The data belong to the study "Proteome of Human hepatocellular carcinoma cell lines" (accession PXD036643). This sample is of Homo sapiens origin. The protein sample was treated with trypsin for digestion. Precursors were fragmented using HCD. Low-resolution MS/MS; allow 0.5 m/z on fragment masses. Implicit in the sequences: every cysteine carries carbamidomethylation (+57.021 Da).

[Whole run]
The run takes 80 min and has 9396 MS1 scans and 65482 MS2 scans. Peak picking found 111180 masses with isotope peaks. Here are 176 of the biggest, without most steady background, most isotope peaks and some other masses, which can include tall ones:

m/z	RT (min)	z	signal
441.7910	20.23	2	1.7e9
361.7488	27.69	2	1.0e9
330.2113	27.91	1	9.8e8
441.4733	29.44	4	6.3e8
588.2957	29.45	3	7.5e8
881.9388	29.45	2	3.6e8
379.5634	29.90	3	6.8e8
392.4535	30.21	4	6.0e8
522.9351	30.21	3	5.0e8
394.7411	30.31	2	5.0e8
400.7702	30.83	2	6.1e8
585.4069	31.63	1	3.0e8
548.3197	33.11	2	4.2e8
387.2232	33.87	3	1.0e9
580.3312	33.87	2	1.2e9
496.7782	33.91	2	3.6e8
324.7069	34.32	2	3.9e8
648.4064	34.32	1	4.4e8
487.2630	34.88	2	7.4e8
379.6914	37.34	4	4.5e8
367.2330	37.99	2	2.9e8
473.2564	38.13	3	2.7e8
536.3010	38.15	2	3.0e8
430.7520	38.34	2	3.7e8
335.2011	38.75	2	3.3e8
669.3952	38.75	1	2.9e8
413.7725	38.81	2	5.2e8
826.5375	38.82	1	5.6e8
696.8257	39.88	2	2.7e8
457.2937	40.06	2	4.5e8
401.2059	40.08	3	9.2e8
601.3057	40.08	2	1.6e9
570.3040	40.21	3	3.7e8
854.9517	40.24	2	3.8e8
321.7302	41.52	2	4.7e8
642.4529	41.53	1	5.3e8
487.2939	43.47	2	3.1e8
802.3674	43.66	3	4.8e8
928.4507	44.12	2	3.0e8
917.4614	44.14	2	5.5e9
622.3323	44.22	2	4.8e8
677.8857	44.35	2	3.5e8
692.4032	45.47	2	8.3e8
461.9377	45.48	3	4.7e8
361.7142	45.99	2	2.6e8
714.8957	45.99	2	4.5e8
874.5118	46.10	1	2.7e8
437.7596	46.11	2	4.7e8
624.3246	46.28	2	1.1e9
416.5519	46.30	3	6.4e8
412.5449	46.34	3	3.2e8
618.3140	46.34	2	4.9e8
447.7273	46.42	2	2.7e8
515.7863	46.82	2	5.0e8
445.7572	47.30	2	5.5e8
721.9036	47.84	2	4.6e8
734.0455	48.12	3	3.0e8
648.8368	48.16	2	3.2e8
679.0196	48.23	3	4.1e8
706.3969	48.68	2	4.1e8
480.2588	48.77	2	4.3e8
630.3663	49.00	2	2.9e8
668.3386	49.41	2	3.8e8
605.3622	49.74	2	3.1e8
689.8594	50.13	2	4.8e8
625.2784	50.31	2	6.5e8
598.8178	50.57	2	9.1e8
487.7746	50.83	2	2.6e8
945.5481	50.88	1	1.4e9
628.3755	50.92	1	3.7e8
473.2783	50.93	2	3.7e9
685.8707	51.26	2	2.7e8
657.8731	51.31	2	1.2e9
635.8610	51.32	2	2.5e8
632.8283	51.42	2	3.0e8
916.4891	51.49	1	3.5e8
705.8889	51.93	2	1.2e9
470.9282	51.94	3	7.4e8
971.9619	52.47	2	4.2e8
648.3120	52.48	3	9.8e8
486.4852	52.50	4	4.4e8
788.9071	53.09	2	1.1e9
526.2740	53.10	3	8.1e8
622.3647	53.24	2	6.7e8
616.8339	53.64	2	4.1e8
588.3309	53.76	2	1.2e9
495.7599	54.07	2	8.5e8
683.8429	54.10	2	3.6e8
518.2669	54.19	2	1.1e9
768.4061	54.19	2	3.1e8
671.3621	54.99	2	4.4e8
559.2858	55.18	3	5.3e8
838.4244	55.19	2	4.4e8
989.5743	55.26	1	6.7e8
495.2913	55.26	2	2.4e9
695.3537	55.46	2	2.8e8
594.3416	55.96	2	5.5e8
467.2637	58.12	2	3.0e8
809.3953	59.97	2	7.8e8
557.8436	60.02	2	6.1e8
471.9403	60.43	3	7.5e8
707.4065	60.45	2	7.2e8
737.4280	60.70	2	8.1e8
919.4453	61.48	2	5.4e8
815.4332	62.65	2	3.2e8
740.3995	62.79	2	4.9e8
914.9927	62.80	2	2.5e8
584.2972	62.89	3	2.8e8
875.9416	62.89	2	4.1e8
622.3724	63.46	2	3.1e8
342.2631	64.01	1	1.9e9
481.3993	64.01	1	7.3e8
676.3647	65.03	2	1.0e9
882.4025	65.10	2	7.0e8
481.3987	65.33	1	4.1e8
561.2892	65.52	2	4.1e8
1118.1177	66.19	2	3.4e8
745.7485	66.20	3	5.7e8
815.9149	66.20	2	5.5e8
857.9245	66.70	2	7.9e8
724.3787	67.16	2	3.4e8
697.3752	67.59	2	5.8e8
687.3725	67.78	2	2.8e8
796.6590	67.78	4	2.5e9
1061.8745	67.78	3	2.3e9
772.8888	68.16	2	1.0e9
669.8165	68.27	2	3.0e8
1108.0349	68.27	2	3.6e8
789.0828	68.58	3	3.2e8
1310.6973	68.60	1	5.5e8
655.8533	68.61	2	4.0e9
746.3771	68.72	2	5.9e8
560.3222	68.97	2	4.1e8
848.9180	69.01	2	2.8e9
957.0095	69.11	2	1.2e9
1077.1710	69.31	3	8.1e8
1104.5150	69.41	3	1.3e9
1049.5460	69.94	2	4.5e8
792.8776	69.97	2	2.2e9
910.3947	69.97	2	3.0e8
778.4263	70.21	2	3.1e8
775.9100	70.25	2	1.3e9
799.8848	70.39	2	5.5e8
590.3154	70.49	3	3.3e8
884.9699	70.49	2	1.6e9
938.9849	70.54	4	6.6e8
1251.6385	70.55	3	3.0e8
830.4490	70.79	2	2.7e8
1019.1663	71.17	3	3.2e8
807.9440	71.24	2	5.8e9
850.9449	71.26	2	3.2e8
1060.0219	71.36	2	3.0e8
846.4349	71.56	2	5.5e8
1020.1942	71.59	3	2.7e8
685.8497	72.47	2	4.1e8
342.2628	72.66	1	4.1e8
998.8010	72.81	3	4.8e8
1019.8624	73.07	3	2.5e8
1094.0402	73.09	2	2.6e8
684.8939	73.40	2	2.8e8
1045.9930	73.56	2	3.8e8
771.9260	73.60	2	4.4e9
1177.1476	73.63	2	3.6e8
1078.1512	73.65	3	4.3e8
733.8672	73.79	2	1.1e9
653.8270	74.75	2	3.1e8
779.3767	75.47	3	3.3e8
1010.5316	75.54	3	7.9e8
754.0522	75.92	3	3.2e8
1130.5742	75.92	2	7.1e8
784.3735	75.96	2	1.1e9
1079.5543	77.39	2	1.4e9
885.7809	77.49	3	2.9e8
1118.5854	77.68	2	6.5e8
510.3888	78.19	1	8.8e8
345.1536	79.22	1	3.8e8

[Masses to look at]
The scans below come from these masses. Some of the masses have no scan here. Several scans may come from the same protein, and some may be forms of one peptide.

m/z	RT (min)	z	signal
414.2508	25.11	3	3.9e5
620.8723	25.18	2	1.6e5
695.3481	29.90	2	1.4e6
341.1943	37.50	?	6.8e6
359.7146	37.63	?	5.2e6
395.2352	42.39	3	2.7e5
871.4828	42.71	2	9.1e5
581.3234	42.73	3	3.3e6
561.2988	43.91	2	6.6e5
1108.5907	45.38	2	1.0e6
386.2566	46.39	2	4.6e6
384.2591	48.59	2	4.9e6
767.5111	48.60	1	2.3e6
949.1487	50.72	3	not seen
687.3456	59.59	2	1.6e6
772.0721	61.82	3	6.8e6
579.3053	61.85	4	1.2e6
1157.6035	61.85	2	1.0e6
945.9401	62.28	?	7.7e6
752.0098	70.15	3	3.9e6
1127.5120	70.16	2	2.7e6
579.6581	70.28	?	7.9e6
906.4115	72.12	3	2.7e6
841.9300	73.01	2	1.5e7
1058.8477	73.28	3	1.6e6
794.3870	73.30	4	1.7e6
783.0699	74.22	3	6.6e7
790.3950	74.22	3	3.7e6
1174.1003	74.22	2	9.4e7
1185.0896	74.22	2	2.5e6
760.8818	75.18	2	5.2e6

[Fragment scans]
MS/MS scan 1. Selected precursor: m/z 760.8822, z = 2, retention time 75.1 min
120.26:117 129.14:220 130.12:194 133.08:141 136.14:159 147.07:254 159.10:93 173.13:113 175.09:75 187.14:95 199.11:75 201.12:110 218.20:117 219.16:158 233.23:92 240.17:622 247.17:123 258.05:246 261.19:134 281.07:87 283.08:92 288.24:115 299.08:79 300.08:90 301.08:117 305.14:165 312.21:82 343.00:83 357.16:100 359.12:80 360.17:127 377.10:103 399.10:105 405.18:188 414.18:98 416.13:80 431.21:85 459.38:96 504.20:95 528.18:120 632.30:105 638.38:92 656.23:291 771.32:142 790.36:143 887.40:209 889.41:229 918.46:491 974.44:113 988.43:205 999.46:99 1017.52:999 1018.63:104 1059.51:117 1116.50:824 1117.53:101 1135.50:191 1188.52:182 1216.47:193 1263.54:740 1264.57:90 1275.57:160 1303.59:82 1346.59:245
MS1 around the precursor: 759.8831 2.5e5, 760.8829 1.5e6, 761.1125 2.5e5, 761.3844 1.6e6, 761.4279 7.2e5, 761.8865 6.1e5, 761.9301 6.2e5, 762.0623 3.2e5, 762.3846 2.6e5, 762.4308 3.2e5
Peptide candidates:
#1 GSIFVVFDSIESAK, carrying a sodium ion in place of a proton (+21.982 Da) at an undetermined site | 90%
Source protein: Lupus La protein (SSB, P05455)
Assigned peaks: 147.07 = y1; 218.20 = y2; 305.14 = y3; 771.32 = y7; 918.46 = y8; 1017.52 = y9; 1116.50 = y10; 1263.54 = y11; 632.30 = y11^2+; 258.05 = b3; 405.18 = b4; 504.20 = b5; 887.40 = b8; 974.44 = b9; 1216.47 = b11; 1303.59 = b12; 129.14 = y1-18; 201.12 = y2-17; 416.13 = y4-18; 999.46 = y9-18; 240.17 = b3-18; 1059.51 = a10; 1188.52 = a11; 1275.57 = a12; 1346.59 = a13; 377.10 = a4 or y7-18^2+; 1018.63 = y9 M+1; 1117.53 = y10 M+1; 1264.57 = y11 M+1

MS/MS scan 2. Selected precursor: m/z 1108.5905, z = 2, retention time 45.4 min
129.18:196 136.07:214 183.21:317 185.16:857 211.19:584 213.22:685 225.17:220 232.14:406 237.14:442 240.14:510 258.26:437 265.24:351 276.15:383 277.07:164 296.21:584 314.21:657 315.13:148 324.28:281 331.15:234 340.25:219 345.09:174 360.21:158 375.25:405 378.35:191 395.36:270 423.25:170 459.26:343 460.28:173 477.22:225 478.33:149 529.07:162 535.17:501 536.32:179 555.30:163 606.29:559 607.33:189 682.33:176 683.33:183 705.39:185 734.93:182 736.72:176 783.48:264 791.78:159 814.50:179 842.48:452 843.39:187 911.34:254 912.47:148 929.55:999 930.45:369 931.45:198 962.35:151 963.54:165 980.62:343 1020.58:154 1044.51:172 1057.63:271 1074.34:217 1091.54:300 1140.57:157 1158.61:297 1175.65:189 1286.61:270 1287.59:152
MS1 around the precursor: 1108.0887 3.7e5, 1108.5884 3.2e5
Peptide candidates:
#1 VITYLDHSTQKPLIACVEK as its M+1 isotope | 99%
Source protein: Cullin-4A (CUL4A, Q13619)
Assigned peaks: 276.15 = y2; 375.25 = y3; 535.17 = y4; 606.29 = y5; 929.55 = y8; 1057.63 = y9; 213.22 = b2; 314.21 = b3; 477.22 = b4; 705.39 = b6; 842.48 = b7; 1158.61 = b10; 129.18 = y1-18; 296.21 = b3-18; 459.26 = b4-18; 1140.57 = b10-18; 185.16 = a2; 814.50 = a7 or y7-18; 1286.61 = b11 or y11; 136.07 = imm Y; 536.32 = y4 M+1; 607.33 = y5 M+1; 843.39 = b7 M+1; 930.45 = y8 M+1

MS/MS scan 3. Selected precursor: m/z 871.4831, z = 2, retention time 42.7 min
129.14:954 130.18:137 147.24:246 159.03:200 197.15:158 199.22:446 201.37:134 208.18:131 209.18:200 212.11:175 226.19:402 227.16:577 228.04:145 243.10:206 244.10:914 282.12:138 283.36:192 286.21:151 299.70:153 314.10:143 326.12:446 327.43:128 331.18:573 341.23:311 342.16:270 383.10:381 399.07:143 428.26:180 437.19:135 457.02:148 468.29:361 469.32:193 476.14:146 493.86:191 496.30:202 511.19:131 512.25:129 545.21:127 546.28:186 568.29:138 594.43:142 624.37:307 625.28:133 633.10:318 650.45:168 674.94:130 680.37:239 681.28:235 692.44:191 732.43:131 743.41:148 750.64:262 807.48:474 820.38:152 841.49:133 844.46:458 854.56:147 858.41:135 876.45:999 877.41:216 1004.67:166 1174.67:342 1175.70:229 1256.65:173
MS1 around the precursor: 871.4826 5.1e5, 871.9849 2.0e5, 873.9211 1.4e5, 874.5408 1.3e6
Peptide candidates:
#1 KNPEVGLKPVWYSPK | 99%
Source protein: Bifunctional glutamate/proline--tRNA ligase (EPRS1, P07814)
Assigned peaks: 147.24 = y1; 244.10 = y2; 331.18 = y3; 680.37 = y5; 876.45 = y7; 1004.67 = y8; 1174.67 = y10; 750.64 = y13^2+; 807.48 = y14^2+; 243.10 = b2; 568.29 = b5; 625.28 = b6; 129.14 = y1-18; 227.16 = y2-17; 858.41 = y7-18; 1256.65 = y11-17; 226.19 = y2-18 or b2-17; 159.03 = imm W; 877.41 = y7 M+1; 1175.70 = y10 M+1

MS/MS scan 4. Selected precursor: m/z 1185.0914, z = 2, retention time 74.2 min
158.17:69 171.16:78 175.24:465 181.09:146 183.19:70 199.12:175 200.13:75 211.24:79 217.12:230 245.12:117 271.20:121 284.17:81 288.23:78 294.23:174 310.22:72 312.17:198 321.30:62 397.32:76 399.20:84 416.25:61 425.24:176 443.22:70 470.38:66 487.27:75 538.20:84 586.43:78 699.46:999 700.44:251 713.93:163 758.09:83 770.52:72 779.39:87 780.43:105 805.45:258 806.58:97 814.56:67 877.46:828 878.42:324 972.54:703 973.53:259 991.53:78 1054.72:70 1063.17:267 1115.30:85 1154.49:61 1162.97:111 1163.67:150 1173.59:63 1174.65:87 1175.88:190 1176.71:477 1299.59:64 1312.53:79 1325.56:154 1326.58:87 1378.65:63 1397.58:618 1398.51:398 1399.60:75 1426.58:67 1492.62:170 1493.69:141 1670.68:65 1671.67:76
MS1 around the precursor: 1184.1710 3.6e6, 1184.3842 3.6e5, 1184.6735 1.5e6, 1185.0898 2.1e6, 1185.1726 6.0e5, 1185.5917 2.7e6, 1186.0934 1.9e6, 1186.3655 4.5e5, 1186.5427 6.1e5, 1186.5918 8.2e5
Peptide candidates:
#1 MLPTIIADNAGYDSADLVAQLR + a sodium ion in place of a proton (+21.982 Da) (site open) | 90%
Source protein: T-complex protein 1 subunit beta (CCT2, P78371)
Assigned peaks: 175.24 = y1; 288.23 = y2; 416.25 = y3; 487.27 = y4; 586.43 = y5; 699.46 = y6; 814.56 = y7; 972.54 = y9; 1378.65 = y13; 1492.62 = y14; 1063.17 = y20^2+; 245.12 = b2; 443.22 = b4; 877.46 = b8; 991.53 = b9; 1397.58 = b13; 1670.68 = b16; 158.17 = y1-17; 271.20 = y2-17; 399.20 = y3-17; 470.38 = y4-17; 425.24 = b4-18; 538.20 = b5-18; 217.12 = a2; 1175.88 = precursor-18^2+; 700.44 = y6 M+1; 878.42 = b8 M+1; 1398.51 = b13 M+1; 1493.69 = y14 M+1; 1671.67 = b16 M+1

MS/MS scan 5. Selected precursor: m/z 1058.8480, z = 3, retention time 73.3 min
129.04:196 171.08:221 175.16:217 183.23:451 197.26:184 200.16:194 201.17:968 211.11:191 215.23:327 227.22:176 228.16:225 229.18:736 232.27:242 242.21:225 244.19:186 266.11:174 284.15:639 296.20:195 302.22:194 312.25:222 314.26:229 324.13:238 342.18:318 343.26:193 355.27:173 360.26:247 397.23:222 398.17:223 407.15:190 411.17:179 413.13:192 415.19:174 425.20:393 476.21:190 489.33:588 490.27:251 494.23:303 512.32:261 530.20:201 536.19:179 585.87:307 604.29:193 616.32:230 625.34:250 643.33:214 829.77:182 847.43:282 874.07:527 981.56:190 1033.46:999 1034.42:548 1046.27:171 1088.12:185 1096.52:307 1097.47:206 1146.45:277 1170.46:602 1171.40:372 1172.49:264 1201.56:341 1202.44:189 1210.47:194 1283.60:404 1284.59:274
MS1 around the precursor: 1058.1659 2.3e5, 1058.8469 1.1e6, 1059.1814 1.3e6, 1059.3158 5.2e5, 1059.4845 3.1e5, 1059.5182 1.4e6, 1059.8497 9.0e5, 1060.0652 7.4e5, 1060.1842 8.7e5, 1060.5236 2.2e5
Peptide candidates:
#1 EVLTSLLQVTECGSVAGFLHGENEDEKGR | 99%
Source protein: TELO2-interacting protein 2 (TTI2, Q6NXR4)
Assigned peaks: 175.16 = y1; 232.27 = y2; 360.26 = y3; 489.33 = y4; 604.29 = y5; 847.43 = y7; 1033.46 = y9; 1170.46 = y10; 585.87 = y10^2+; 1283.60 = y11; 829.77 = y15^2+; 981.56 = y18^2+; 1046.27 = y19^2+; 1096.52 = y20^2+; 1146.45 = y21^2+; 1210.47 = y22^2+; 229.18 = b2; 342.18 = b3; 530.20 = b5; 643.33 = b6; 211.11 = b2-18; 324.13 = b3-18; 425.20 = b4-18; 512.32 = b5-18; 625.34 = b6-18; 201.17 = a2; 314.26 = a3; 490.27 = y4 M+1; 1034.42 = y9 M+1; 1171.40 = y10 M+1; 1284.59 = y11 M+1

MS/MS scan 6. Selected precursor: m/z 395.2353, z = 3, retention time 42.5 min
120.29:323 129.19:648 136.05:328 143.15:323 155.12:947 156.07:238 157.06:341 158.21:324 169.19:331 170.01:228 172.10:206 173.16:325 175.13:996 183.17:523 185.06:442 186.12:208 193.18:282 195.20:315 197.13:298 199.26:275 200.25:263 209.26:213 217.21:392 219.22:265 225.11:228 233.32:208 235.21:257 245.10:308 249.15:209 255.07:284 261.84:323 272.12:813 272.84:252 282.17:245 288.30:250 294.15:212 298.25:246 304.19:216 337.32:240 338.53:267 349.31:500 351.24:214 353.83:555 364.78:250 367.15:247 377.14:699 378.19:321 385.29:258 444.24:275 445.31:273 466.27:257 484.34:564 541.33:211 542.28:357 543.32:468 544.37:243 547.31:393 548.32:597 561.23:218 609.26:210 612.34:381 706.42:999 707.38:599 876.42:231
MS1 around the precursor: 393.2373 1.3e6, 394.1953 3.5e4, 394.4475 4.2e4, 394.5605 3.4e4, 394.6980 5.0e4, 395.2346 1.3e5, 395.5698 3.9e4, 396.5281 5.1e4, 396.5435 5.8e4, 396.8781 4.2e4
Peptide candidates:
#1 LPPGLPSHLPR | 99%
Source protein: Unconventional myosin-IXb (MYO9B, Q13459)
Assigned peaks: 175.13 = y1; 272.12 = y2; 385.29 = y3; 261.84 = y4^2+; 609.26 = y5; 706.42 = y6; 353.83 = y6^2+; 876.42 = y8; 288.30 = b6^2+; 157.06 = y1-18; 255.07 = y2-17; 183.17 = a2; 193.18 = b2-18 or y3^2+; 707.38 = y6 M+1

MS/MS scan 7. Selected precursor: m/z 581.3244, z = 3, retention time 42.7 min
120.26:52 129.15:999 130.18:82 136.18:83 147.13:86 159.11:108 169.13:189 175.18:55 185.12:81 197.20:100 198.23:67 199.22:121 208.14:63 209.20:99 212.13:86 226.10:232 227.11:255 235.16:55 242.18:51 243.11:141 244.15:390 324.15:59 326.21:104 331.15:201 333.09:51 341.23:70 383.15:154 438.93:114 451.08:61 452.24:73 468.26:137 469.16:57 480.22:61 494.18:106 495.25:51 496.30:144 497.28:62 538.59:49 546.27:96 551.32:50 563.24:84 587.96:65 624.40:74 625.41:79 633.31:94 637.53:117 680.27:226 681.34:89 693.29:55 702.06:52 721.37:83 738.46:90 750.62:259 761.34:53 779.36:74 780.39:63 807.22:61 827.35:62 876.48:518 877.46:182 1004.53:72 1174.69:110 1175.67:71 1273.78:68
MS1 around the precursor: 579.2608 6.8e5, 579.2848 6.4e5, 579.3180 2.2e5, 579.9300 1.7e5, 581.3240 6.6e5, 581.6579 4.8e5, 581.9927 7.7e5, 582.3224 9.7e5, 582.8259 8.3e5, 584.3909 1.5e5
The same neutral mass as scan 3, at another charge and at about the same time. Shared peaks include scan 3's y1, y2, y3, y5, y7, y8, y10 and y13^2+.
Peptide candidates:
#1 KNPEVGLKPVWYSPK | 99%
Source protein: Bifunctional glutamate/proline--tRNA ligase (EPRS1, P07814)
Assigned peaks: 147.13 = y1; 244.15 = y2; 331.15 = y3; 494.18 = y4; 680.27 = y5; 779.36 = y6; 876.48 = y7; 438.93 = y7^2+; 1004.53 = y8; 1174.69 = y10; 587.96 = y10^2+; 1273.78 = y11; 637.53 = y11^2+; 702.06 = y12^2+; 468.26 = y12^3+; 750.62 = y13^2+; 243.11 = b2; 235.16 = b4^2+; 738.46 = b7; 129.15 = y1-18; 227.11 = y2-17; 761.34 = y6-18; 452.24 = b4-17; 721.37 = b7-17; 226.10 = b2-17 or y2-18; 136.18 = imm Y; 159.11 = imm W; 681.34 = y5 M+1; 877.46 = y7 M+1; 1175.67 = y10 M+1

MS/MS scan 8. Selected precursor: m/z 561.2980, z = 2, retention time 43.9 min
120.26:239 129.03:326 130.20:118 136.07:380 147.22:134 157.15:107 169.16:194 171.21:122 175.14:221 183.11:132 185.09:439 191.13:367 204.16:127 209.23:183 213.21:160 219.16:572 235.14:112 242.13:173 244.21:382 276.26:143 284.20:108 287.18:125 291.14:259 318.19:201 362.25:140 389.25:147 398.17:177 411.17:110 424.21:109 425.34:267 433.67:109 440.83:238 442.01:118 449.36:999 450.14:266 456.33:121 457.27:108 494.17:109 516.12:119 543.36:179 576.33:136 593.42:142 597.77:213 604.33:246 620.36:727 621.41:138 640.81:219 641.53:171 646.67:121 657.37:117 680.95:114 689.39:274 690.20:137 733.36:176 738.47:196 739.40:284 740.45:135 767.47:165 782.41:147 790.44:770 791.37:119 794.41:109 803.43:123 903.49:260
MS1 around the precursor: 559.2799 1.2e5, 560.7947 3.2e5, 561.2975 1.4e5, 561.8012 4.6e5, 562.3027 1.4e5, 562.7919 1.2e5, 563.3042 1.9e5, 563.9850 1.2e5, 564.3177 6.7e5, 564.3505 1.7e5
Peptide candidates:
#1 FAIGLGGGSASGK | 99%
Source protein: Uridine-cytidine kinase-like 1 (UCKL1, Q9NWZ5)
Assigned peaks: 147.22 = y1; 204.16 = y2; 291.14 = y3; 362.25 = y4; 449.36 = y5; 620.36 = y8; 733.36 = y9; 790.44 = y10; 903.49 = y11; 219.16 = b2; 389.25 = b4; 191.13 = a2; 621.41 = y8 M+1; 791.37 = y10 M+1

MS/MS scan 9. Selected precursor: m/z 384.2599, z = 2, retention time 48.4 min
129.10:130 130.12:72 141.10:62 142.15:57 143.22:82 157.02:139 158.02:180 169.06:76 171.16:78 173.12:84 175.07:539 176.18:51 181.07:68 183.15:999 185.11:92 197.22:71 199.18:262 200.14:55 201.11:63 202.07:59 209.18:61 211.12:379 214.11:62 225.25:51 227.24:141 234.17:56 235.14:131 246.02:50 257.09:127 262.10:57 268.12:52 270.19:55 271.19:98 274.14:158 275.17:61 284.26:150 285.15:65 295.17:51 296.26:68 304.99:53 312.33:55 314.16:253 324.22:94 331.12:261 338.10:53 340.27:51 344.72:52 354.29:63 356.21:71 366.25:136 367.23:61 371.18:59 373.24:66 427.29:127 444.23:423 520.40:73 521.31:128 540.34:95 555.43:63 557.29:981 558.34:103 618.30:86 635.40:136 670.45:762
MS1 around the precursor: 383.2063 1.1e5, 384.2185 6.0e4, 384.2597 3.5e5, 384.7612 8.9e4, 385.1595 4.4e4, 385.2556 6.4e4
Peptide candidates:
#1 PLLIGVR | 95%
#2 PLLLGVR | 5%
Source protein: Glutamine--fructose-6-phosphate aminotransferase [isomerizing] 1 (GFPT1, Q06210) (or a close relative)
Assigned peaks (top candidate): 175.07 = y1; 274.14 = y2; 331.12 = y3; 444.23 = y4; 557.29 = y5; 670.45 = y6; 211.12 = b2; 324.22 = b3; 157.02 = y1-18; 158.02 = y1-17; 257.09 = y2-17; 314.16 = y3-17; 540.34 = y5-17; 183.15 = a2; 296.26 = a3; 558.34 = y5 M+1

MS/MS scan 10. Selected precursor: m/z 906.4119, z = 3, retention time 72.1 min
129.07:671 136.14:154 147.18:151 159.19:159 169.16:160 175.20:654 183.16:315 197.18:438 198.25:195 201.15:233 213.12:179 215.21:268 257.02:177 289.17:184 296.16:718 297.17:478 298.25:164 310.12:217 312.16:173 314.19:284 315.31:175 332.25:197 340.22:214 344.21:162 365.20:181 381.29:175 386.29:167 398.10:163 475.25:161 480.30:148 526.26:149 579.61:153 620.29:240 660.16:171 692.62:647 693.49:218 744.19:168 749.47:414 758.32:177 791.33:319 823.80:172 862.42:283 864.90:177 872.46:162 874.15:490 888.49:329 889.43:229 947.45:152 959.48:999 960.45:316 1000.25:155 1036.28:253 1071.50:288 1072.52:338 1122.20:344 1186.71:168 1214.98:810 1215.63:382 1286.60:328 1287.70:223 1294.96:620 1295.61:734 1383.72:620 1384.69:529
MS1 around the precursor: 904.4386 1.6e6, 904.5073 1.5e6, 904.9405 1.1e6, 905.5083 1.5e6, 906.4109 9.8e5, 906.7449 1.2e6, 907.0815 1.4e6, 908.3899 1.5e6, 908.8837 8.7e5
Peptide candidates: no confident match

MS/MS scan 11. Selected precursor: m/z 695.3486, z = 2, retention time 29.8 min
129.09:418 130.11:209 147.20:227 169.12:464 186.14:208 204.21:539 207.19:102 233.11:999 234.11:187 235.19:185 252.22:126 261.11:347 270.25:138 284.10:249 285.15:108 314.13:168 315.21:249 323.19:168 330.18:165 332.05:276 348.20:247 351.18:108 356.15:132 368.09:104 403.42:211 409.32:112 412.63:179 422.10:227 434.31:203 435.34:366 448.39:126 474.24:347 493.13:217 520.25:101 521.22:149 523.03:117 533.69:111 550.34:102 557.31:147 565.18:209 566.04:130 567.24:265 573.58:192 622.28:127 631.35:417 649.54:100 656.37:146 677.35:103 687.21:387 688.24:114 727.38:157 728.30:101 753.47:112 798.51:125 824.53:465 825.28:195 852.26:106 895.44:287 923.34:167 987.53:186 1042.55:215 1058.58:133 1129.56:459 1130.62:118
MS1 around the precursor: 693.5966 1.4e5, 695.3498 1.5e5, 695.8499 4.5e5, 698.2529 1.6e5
Peptide candidates:
#1 M[+15.9949]ISFAHNVAAQGK | 99%
Source protein: Rab GDP dissociation inhibitor beta (GDI2, P50395)
Assigned peaks: 147.20 = y1; 204.21 = y2; 332.05 = y3; 403.42 = y4; 474.24 = y5; 687.21 = y7; 824.53 = y8; 895.44 = y9; 448.39 = y9^2+; 1042.55 = y10; 1129.56 = y11; 261.11 = b2; 348.20 = b3; 987.53 = b9; 1058.58 = b10; 129.09 = y1-18; 186.14 = y2-18; 314.13 = y3-18; 315.21 = y3-17; 330.18 = b3-18; 233.11 = a2; 688.24 = y7 M+1; 1130.62 = y11 M+1

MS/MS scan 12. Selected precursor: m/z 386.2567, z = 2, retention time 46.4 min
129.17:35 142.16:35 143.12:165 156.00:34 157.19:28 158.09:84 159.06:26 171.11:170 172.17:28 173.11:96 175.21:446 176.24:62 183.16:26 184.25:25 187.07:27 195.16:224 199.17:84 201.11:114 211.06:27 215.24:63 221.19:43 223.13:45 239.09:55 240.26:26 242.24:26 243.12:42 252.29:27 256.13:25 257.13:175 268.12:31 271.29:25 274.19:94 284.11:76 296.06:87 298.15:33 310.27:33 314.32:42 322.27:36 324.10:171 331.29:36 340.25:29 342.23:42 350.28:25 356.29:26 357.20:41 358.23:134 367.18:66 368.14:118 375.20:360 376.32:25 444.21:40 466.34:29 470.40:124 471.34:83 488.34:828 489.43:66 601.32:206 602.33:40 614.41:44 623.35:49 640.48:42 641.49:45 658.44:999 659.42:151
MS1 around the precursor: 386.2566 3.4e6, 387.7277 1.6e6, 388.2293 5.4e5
Peptide candidates:
#1 LGILTVR | 95%
Source protein: TELO2-interacting protein 2 (TTI2, Q6NXR4)
Assigned peaks: 175.21 = y1; 274.19 = y2; 375.20 = y3; 488.34 = y4; 601.32 = y5; 658.44 = y6; 171.11 = b2; 284.11 = b3; 158.09 = y1-17; 257.13 = y2-17; 357.20 = y3-18; 358.23 = y3-17; 640.48 = y6-18; 143.12 = a2; 470.40 = y4-18 or a5; 376.32 = y3 M+1; 489.43 = y4 M+1; 602.33 = y5 M+1; 659.42 = y6 M+1

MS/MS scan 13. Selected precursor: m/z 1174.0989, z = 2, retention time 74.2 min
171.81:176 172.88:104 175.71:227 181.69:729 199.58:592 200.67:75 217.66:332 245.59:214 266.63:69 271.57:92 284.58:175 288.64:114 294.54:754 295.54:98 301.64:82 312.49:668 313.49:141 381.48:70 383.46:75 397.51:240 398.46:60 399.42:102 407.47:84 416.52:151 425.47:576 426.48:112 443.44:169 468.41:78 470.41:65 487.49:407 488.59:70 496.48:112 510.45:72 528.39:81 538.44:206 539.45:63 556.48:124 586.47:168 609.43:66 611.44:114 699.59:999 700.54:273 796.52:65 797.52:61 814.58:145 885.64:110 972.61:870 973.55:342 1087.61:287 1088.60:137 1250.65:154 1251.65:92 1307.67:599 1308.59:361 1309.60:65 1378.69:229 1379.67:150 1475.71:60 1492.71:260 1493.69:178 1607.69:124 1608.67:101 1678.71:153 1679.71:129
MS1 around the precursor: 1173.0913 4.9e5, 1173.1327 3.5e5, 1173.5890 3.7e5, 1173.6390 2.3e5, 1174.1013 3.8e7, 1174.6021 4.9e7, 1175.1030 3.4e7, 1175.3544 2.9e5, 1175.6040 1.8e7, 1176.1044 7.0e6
Relative to scan 4, the neutral mass is about 21.99 Da lighter. Shared peaks include that scan's y3, y4, y5, y6, y7, y9, y13 and y14.
Peptide candidates:
#1 MLPTIIADNAGYDSADLVAQLR | 99%
Source protein: T-complex protein 1 subunit beta (CCT2, P78371)
Assigned peaks: 416.52 = y3; 487.49 = y4; 586.47 = y5; 699.59 = y6; 814.58 = y7; 885.64 = y8; 972.61 = y9; 1087.61 = y10; 1250.65 = y11; 1307.67 = y12; 1378.69 = y13; 1492.71 = y14; 1607.69 = y15; 1678.71 = y16; 443.44 = b4; 556.48 = b5; 470.41 = y4-17; 796.52 = y7-18; 1475.71 = y14-17; 425.47 = b4-18; 538.44 = b5-18; 528.39 = a5; 426.48 = b4-18 M+1; 488.59 = y4 M+1; 539.45 = b5-18 M+1; 700.54 = y6 M+1; 973.55 = y9 M+1; 1088.60 = y10 M+1; 1251.65 = y11 M+1; 1308.59 = y12 M+1; 1379.67 = y13 M+1; 1493.69 = y14 M+1; 1608.67 = y15 M+1; 1679.71 = y16 M+1

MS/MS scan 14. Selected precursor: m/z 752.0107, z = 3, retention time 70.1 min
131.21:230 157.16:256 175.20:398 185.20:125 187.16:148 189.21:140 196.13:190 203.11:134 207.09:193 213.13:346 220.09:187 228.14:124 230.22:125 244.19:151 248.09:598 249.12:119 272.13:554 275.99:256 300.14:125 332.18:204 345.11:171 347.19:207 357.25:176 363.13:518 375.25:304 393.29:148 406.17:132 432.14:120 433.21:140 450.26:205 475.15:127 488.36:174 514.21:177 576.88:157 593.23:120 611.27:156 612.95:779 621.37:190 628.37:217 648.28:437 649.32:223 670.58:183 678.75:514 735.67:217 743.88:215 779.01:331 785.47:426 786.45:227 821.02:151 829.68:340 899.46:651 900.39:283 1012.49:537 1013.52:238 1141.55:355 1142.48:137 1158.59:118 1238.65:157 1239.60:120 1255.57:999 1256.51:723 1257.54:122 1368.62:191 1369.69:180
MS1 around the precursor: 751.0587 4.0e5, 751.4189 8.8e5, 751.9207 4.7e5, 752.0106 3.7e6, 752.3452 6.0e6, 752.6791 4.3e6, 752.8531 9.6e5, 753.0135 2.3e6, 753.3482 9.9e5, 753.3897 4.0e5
Peptide candidates:
#1 SCDSFTSTINELNHCLSLR | 99%
Source protein: Bifunctional glutamate/proline--tRNA ligase (EPRS1, P07814)
Assigned peaks: 175.20 = y1; 375.25 = y3; 488.36 = y4; 648.28 = y5; 785.47 = y6; 899.46 = y7; 1012.49 = y8; 1141.55 = y9; 1255.57 = y10; 628.37 = y10^2+; 1368.62 = y11; 779.01 = y13^2+; 829.68 = y14^2+; 248.09 = b2; 363.13 = b3; 678.75 = b12^2+; 157.16 = y1-18; 357.25 = y3-18; 1238.65 = y10-17; 345.11 = b3-18; 432.14 = b4-18; 612.95 = b11-18^2+; 220.09 = a2; 393.29 = y6^2+ or b7^2+; 450.26 = y7^2+ or b4; 735.67 = y12^2+ or b13^2+; 649.32 = y5 M+1; 786.45 = y6 M+1; 900.39 = y7 M+1; 1013.52 = y8 M+1; 1142.48 = y9 M+1; 1239.60 = y10-17 M+1; 1256.51 = y10 M+1; 1369.69 = y11 M+1

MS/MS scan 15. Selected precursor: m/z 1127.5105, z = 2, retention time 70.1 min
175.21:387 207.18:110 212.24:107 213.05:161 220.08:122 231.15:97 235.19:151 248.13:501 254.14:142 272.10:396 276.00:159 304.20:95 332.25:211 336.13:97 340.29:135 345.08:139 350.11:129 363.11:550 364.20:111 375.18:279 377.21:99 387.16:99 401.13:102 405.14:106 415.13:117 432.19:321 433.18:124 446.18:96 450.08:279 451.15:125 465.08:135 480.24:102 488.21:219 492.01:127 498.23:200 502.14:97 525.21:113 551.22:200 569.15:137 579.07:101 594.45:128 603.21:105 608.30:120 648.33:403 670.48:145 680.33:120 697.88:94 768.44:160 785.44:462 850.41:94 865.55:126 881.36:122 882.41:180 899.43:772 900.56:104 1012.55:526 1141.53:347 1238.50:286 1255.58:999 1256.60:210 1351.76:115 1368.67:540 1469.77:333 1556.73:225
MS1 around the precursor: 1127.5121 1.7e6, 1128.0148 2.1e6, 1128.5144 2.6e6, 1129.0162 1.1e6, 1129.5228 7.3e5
The same neutral mass as scan 14, at another charge and at about the same time. Shared peaks include scan 14's y4, y5, y6, y7, y8, y9, y10 and y11.
Peptide candidates:
#1 SCDSFTSTINELNHCLSLR | 99%
Source protein: Bifunctional glutamate/proline--tRNA ligase (EPRS1, P07814)
Assigned peaks: 175.21 = y1; 375.18 = y3; 488.21 = y4; 648.33 = y5; 785.44 = y6; 899.43 = y7; 1012.55 = y8; 1141.53 = y9; 1255.58 = y10; 1368.67 = y11; 1469.77 = y12; 1556.73 = y13; 248.13 = b2; 363.11 = b3; 450.08 = b4; 768.44 = y6-17; 881.36 = y7-18; 882.41 = y7-17; 345.08 = b3-18; 432.19 = b4-18; 579.07 = b5-18; 680.33 = b6-18; 220.08 = a2; 569.15 = a5; 364.20 = b3 M+1; 433.18 = b4-18 M+1; 900.56 = y7 M+1; 1256.60 = y10 M+1

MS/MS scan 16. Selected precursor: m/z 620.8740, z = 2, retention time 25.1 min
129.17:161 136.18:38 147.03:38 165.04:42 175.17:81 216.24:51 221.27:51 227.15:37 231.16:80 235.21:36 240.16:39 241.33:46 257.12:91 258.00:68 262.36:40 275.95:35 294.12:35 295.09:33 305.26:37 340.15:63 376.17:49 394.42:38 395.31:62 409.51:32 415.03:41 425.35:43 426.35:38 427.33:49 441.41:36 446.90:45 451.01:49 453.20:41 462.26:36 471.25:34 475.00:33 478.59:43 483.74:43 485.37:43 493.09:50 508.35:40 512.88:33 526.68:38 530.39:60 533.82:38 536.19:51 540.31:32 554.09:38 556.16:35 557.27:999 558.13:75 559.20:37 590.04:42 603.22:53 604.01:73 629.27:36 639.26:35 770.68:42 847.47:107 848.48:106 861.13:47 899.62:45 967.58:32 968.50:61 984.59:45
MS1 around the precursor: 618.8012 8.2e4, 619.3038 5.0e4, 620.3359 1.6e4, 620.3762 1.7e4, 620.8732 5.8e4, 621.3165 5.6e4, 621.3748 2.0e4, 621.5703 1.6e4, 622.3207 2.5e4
Peptide candidates:
#1 KKHPELITFK | 98%
Source protein: TBC1 domain family member 23 (TBC1D23, Q9NUY8)
Assigned peaks: 147.03 = y1; 294.12 = y2; 395.31 = y3; 508.35 = y4; 847.47 = y7; 984.59 = y8; 557.27 = y9^2+; 257.12 = b2; 129.17 = y1-18; 967.58 = y8-17; 240.16 = b2-17

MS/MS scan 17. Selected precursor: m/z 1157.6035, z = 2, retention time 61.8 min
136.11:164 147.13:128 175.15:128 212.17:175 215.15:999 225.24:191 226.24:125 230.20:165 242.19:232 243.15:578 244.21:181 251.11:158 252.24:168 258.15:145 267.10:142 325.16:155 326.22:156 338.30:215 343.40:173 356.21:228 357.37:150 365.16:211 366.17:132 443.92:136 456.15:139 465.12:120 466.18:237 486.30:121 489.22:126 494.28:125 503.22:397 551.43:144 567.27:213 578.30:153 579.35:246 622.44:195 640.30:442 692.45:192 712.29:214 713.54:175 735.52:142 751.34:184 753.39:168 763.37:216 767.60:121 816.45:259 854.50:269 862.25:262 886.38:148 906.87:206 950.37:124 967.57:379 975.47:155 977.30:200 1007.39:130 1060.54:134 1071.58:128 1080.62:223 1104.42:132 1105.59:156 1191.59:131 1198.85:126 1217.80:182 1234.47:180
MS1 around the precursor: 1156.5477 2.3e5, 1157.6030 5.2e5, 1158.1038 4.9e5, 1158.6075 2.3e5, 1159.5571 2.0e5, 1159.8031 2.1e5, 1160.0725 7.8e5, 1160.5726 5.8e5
Peptide candidates:
#1 EILQTYGYEHILTLHNLEK | 99%
Source protein: Vacuolar protein sorting-associated protein 33A (VPS33A, Q96AX1)
Assigned peaks: 147.13 = y1; 503.22 = y4; 640.30 = y5; 753.39 = y6; 854.50 = y7; 967.57 = y8; 1080.62 = y9; 1217.80 = y10; 243.15 = b2; 356.21 = b3; 1234.47 = b10; 258.15 = y2-18; 486.30 = y4-17; 338.30 = b3-18; 466.18 = b4-18; 567.27 = b5-18; 950.37 = b8-18; 215.15 = a2; 136.11 = imm Y

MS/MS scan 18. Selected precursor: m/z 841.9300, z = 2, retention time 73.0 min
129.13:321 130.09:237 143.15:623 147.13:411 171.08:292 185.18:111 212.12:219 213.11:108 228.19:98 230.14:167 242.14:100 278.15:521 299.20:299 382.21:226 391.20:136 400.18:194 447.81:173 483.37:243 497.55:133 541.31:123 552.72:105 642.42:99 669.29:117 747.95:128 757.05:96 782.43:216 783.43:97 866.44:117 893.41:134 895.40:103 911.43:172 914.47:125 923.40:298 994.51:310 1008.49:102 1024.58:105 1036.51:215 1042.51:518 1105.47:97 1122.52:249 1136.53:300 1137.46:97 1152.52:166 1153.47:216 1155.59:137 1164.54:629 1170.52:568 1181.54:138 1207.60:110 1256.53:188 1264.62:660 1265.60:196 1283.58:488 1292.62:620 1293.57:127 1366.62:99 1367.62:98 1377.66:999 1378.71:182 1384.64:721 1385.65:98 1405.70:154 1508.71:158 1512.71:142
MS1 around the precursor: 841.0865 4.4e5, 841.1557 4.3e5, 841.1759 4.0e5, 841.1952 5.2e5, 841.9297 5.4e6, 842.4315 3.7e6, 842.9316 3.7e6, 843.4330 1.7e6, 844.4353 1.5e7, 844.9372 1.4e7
Peptide candidates:
#1 AVQTLQMELQQIMK + a sodium ion in place of a proton (+21.982 Da) (site open) | 90%
Source protein: Glutamine--fructose-6-phosphate aminotransferase [isomerizing] 1 (GFPT1, Q06210)
Assigned peaks: 147.13 = y1; 278.15 = y2; 391.20 = y3; 911.43 = y7; 1042.51 = y8; 1170.52 = y9; 1283.58 = y10; 642.42 = y10^2+; 1384.64 = y11; 1512.71 = y12; 757.05 = y12^2+; 171.08 = b2; 299.20 = b3; 400.18 = b4; 923.40 = b8; 1036.51 = b9; 1164.54 = b10; 1292.62 = b11; 1405.70 = b12; 129.13 = y1-18; 893.41 = y7-18; 1152.52 = y9-18; 1153.47 = y9-17; 1366.62 = y11-18; 382.21 = b4-18; 143.15 = a2; 895.40 = a8; 1008.49 = a9; 1508.71 = a13; 1293.57 = b11 M+1; 1385.65 = y11 M+1

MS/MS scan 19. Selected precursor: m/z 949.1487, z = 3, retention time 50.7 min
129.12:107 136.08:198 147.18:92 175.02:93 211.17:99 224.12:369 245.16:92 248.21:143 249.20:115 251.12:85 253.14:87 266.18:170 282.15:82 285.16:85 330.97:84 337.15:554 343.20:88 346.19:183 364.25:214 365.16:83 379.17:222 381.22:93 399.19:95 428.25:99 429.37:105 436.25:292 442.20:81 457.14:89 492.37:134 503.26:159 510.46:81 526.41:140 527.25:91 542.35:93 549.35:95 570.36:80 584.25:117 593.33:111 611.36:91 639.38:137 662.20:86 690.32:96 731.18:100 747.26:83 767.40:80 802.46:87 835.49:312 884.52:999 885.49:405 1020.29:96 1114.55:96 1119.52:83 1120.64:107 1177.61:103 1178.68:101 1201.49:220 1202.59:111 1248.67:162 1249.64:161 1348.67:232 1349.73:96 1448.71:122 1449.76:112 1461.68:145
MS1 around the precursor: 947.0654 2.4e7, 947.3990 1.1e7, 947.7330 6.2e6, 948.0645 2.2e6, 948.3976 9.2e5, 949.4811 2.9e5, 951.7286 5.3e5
Peptide candidates:
#1 ILHQTPDSQVYLSIACGANREEITK as its M+2 isotope | 98%
Source protein: TBC1 domain family member 8B (TBC1D8B, Q0IIM8)
Assigned peaks: 147.18 = y1; 248.21 = y2; 1177.61 = y10; 1248.67 = y11; 1448.71 = y13; 1020.29 = y18^2+; 364.25 = b3; 492.37 = b4; 593.33 = b5; 1119.52 = b10; 129.12 = y1-18; 346.19 = b3-18 or b6^2+; 136.08 = imm Y; 1449.76 = y13 M+1

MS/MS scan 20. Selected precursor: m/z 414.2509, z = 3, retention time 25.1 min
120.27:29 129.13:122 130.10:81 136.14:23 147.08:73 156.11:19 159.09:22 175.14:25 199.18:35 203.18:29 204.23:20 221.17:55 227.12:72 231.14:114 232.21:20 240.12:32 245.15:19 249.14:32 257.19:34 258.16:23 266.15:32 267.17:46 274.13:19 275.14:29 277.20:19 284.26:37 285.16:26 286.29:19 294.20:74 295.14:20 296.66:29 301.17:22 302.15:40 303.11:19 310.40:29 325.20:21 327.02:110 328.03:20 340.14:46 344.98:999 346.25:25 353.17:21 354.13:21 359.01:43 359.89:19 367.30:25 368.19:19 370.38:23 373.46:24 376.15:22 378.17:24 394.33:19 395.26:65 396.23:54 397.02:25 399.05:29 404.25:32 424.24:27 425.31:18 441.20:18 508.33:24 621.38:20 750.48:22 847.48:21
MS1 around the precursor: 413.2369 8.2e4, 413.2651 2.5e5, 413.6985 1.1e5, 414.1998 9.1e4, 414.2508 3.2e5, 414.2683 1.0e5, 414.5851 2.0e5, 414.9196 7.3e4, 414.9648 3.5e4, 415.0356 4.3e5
The same neutral mass as scan 16, at another charge and at about the same time. Recurring here: that scan's b2, y1, y2, y3, y4 and y7.
Peptide candidates:
#1 KKHPELITFK | 99%
Source protein: TBC1 domain family member 23 (TBC1D23, Q9NUY8)
Assigned peaks: 147.08 = y1; 294.20 = y2; 395.26 = y3; 508.33 = y4; 621.38 = y5; 750.48 = y6; 847.48 = y7; 257.19 = b2; 129.13 = y1-18 or b2^2+

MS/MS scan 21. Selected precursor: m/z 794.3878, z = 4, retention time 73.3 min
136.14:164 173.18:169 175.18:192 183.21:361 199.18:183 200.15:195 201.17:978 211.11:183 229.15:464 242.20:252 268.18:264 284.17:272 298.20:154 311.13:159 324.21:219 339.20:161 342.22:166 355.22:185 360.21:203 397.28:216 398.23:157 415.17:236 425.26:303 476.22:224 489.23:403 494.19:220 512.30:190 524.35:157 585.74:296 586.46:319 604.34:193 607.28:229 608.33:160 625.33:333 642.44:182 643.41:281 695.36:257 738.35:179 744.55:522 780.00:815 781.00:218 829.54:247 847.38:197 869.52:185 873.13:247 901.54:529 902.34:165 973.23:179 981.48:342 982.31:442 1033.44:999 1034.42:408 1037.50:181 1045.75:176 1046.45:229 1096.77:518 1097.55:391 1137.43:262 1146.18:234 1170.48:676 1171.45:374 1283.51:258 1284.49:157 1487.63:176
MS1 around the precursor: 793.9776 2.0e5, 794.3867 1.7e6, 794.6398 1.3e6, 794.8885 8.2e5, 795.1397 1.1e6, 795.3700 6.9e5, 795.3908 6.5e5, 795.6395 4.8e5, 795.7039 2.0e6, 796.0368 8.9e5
The same neutral mass as scan 5, in a different charge state and at about the same time. The peaks in common include that scan's y10, y10^2+, y11, y15^2+, y18^2+, y19^2+, y20^2+ and y21^2+.
Peptide candidates:
#1 EVLTSLLQVTECGSVAGFLHGENEDEKGR | 99%
Source protein: TELO2-interacting protein 2 (TTI2, Q6NXR4)
Assigned peaks: 175.18 = y1; 360.21 = y3; 489.23 = y4; 604.34 = y5; 847.38 = y7; 1033.44 = y9; 1170.48 = y10; 585.74 = y10^2+; 1283.51 = y11; 642.44 = y11^2+; 1487.63 = y13; 744.55 = y13^2+; 780.00 = y14^2+; 829.54 = y15^2+; 901.54 = y17^2+; 981.48 = y18^2+; 1046.45 = y19^2+; 1096.77 = y20^2+; 1146.18 = y21^2+; 229.15 = b2; 342.22 = b3; 643.41 = b6; 607.28 = b11^2+; 211.11 = b2-18; 324.21 = b3-18; 425.26 = b4-18; 512.30 = b5-18; 625.33 = b6-18; 738.35 = b7-18; 201.17 = a2; 873.13 = y16^2+ or b17^2+; 1034.42 = y9 M+1; 1171.45 = y10 M+1; 1284.49 = y11 M+1

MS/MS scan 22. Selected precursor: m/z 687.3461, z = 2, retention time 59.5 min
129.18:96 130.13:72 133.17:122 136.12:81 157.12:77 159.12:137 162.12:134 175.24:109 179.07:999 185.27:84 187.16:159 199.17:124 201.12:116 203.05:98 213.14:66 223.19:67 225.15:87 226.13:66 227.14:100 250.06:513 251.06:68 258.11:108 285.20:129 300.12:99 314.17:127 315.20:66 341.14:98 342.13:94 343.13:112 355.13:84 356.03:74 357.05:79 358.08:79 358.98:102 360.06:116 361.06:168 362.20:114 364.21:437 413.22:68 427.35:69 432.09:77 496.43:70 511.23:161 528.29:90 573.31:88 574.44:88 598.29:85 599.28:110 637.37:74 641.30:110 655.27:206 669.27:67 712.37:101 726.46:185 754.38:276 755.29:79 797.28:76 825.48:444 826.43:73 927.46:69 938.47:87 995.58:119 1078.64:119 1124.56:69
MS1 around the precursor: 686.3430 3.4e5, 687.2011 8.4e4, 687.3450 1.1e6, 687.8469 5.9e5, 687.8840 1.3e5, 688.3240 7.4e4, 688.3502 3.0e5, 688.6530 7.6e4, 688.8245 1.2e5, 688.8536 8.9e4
Peptide candidates:
#1 LIHFSGVALGEAC | 99%
Source protein: T-complex protein 1 subunit beta (CCT2, P78371)
Assigned peaks: 179.07 = y1; 250.06 = y2; 574.44 = y11^2+; 227.14 = b2; 364.21 = b3; 511.23 = b4; 598.29 = b5; 655.27 = b6; 754.38 = b7; 825.48 = b8; 413.22 = b8^2+; 938.47 = b9; 995.58 = b10; 1124.56 = b11; 361.06 = y3-18; 637.37 = b6-18; 199.17 = a2; 755.29 = b7 M+1; 826.43 = b8 M+1

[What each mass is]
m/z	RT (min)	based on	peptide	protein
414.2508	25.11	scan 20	KKHPELITFK	TBC1D23
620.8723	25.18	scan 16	KKHPELITFK	TBC1D23
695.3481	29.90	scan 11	M[+15.9949]ISFAHNVAAQGK	GDI2
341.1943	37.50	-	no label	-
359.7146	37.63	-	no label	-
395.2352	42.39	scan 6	LPPGLPSHLPR	MYO9B
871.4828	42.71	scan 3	KNPEVGLKPVWYSPK	EPRS1
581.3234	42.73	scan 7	KNPEVGLKPVWYSPK	EPRS1
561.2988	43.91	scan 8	FAIGLGGGSASGK	UCKL1
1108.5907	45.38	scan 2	VITYLDHSTQKPLIACVEK as its M+1 isotope	CUL4A
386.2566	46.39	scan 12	LGILTVR	TTI2
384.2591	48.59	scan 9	PLLIGVR	GFPT1 (or a close relative)
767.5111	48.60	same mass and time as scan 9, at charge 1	PLLIGVR	GFPT1 (or a close relative)
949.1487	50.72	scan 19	ILHQTPDSQVYLSIACGANREEITK as its M+2 isotope	TBC1D8B
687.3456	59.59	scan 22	LIHFSGVALGEAC	CCT2
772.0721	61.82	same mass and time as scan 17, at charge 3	EILQTYGYEHILTLHNLEK	VPS33A
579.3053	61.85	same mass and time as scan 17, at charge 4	EILQTYGYEHILTLHNLEK	VPS33A
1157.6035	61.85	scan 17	EILQTYGYEHILTLHNLEK	VPS33A
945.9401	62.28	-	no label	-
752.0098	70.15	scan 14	SCDSFTSTINELNHCLSLR	EPRS1
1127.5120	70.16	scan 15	SCDSFTSTINELNHCLSLR	EPRS1
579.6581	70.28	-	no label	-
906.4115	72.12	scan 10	no label	-
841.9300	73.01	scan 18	AVQTLQMELQQIMK, carrying a sodium ion in place of a proton (+21.982 Da) at an undetermined site	GFPT1
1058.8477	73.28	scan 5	EVLTSLLQVTECGSVAGFLHGENEDEKGR	TTI2
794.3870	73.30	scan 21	EVLTSLLQVTECGSVAGFLHGENEDEKGR	TTI2
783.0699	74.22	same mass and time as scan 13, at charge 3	MLPTIIADNAGYDSADLVAQLR	CCT2
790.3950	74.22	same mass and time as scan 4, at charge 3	MLPTIIADNAGYDSADLVAQLR plus a sodium ion in place of a proton (+21.982 Da), site not determined	CCT2
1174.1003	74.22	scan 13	MLPTIIADNAGYDSADLVAQLR	CCT2
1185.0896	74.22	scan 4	MLPTIIADNAGYDSADLVAQLR + a sodium ion in place of a proton (+21.982 Da) (site open)	CCT2
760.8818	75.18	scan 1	GSIFVVFDSIESAK and a sodium ion in place of a proton (+21.982 Da), position not fixed by the fragments	SSB

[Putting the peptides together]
- Scans 3, 7, 14 and 15: 2 peptides of Bifunctional glutamate/proline--tRNA ligase (EPRS1, P07814). These scans cover residues 91-109 and 535-549 of its 1512 residues.
- Scans 4, 13 and 22: 2 peptides of T-complex protein 1 subunit beta (CCT2, P78371). These scans cover residues 359-371 and 445-466 of its 535 residues.
- Scans 5, 12 and 21: 2 peptides of TELO2-interacting protein 2 (TTI2, Q6NXR4). These scans cover residues 174-202 and 373-379 of its 508 residues.
- Scans 9 and 18: 2 peptides of Glutamine--fructose-6-phosphate aminotransferase [isomerizing] 1 (GFPT1, Q06210). These scans cover residues 206-212 and 323-336 of its 699 residues. 1 of the peptides could also come from a close relative.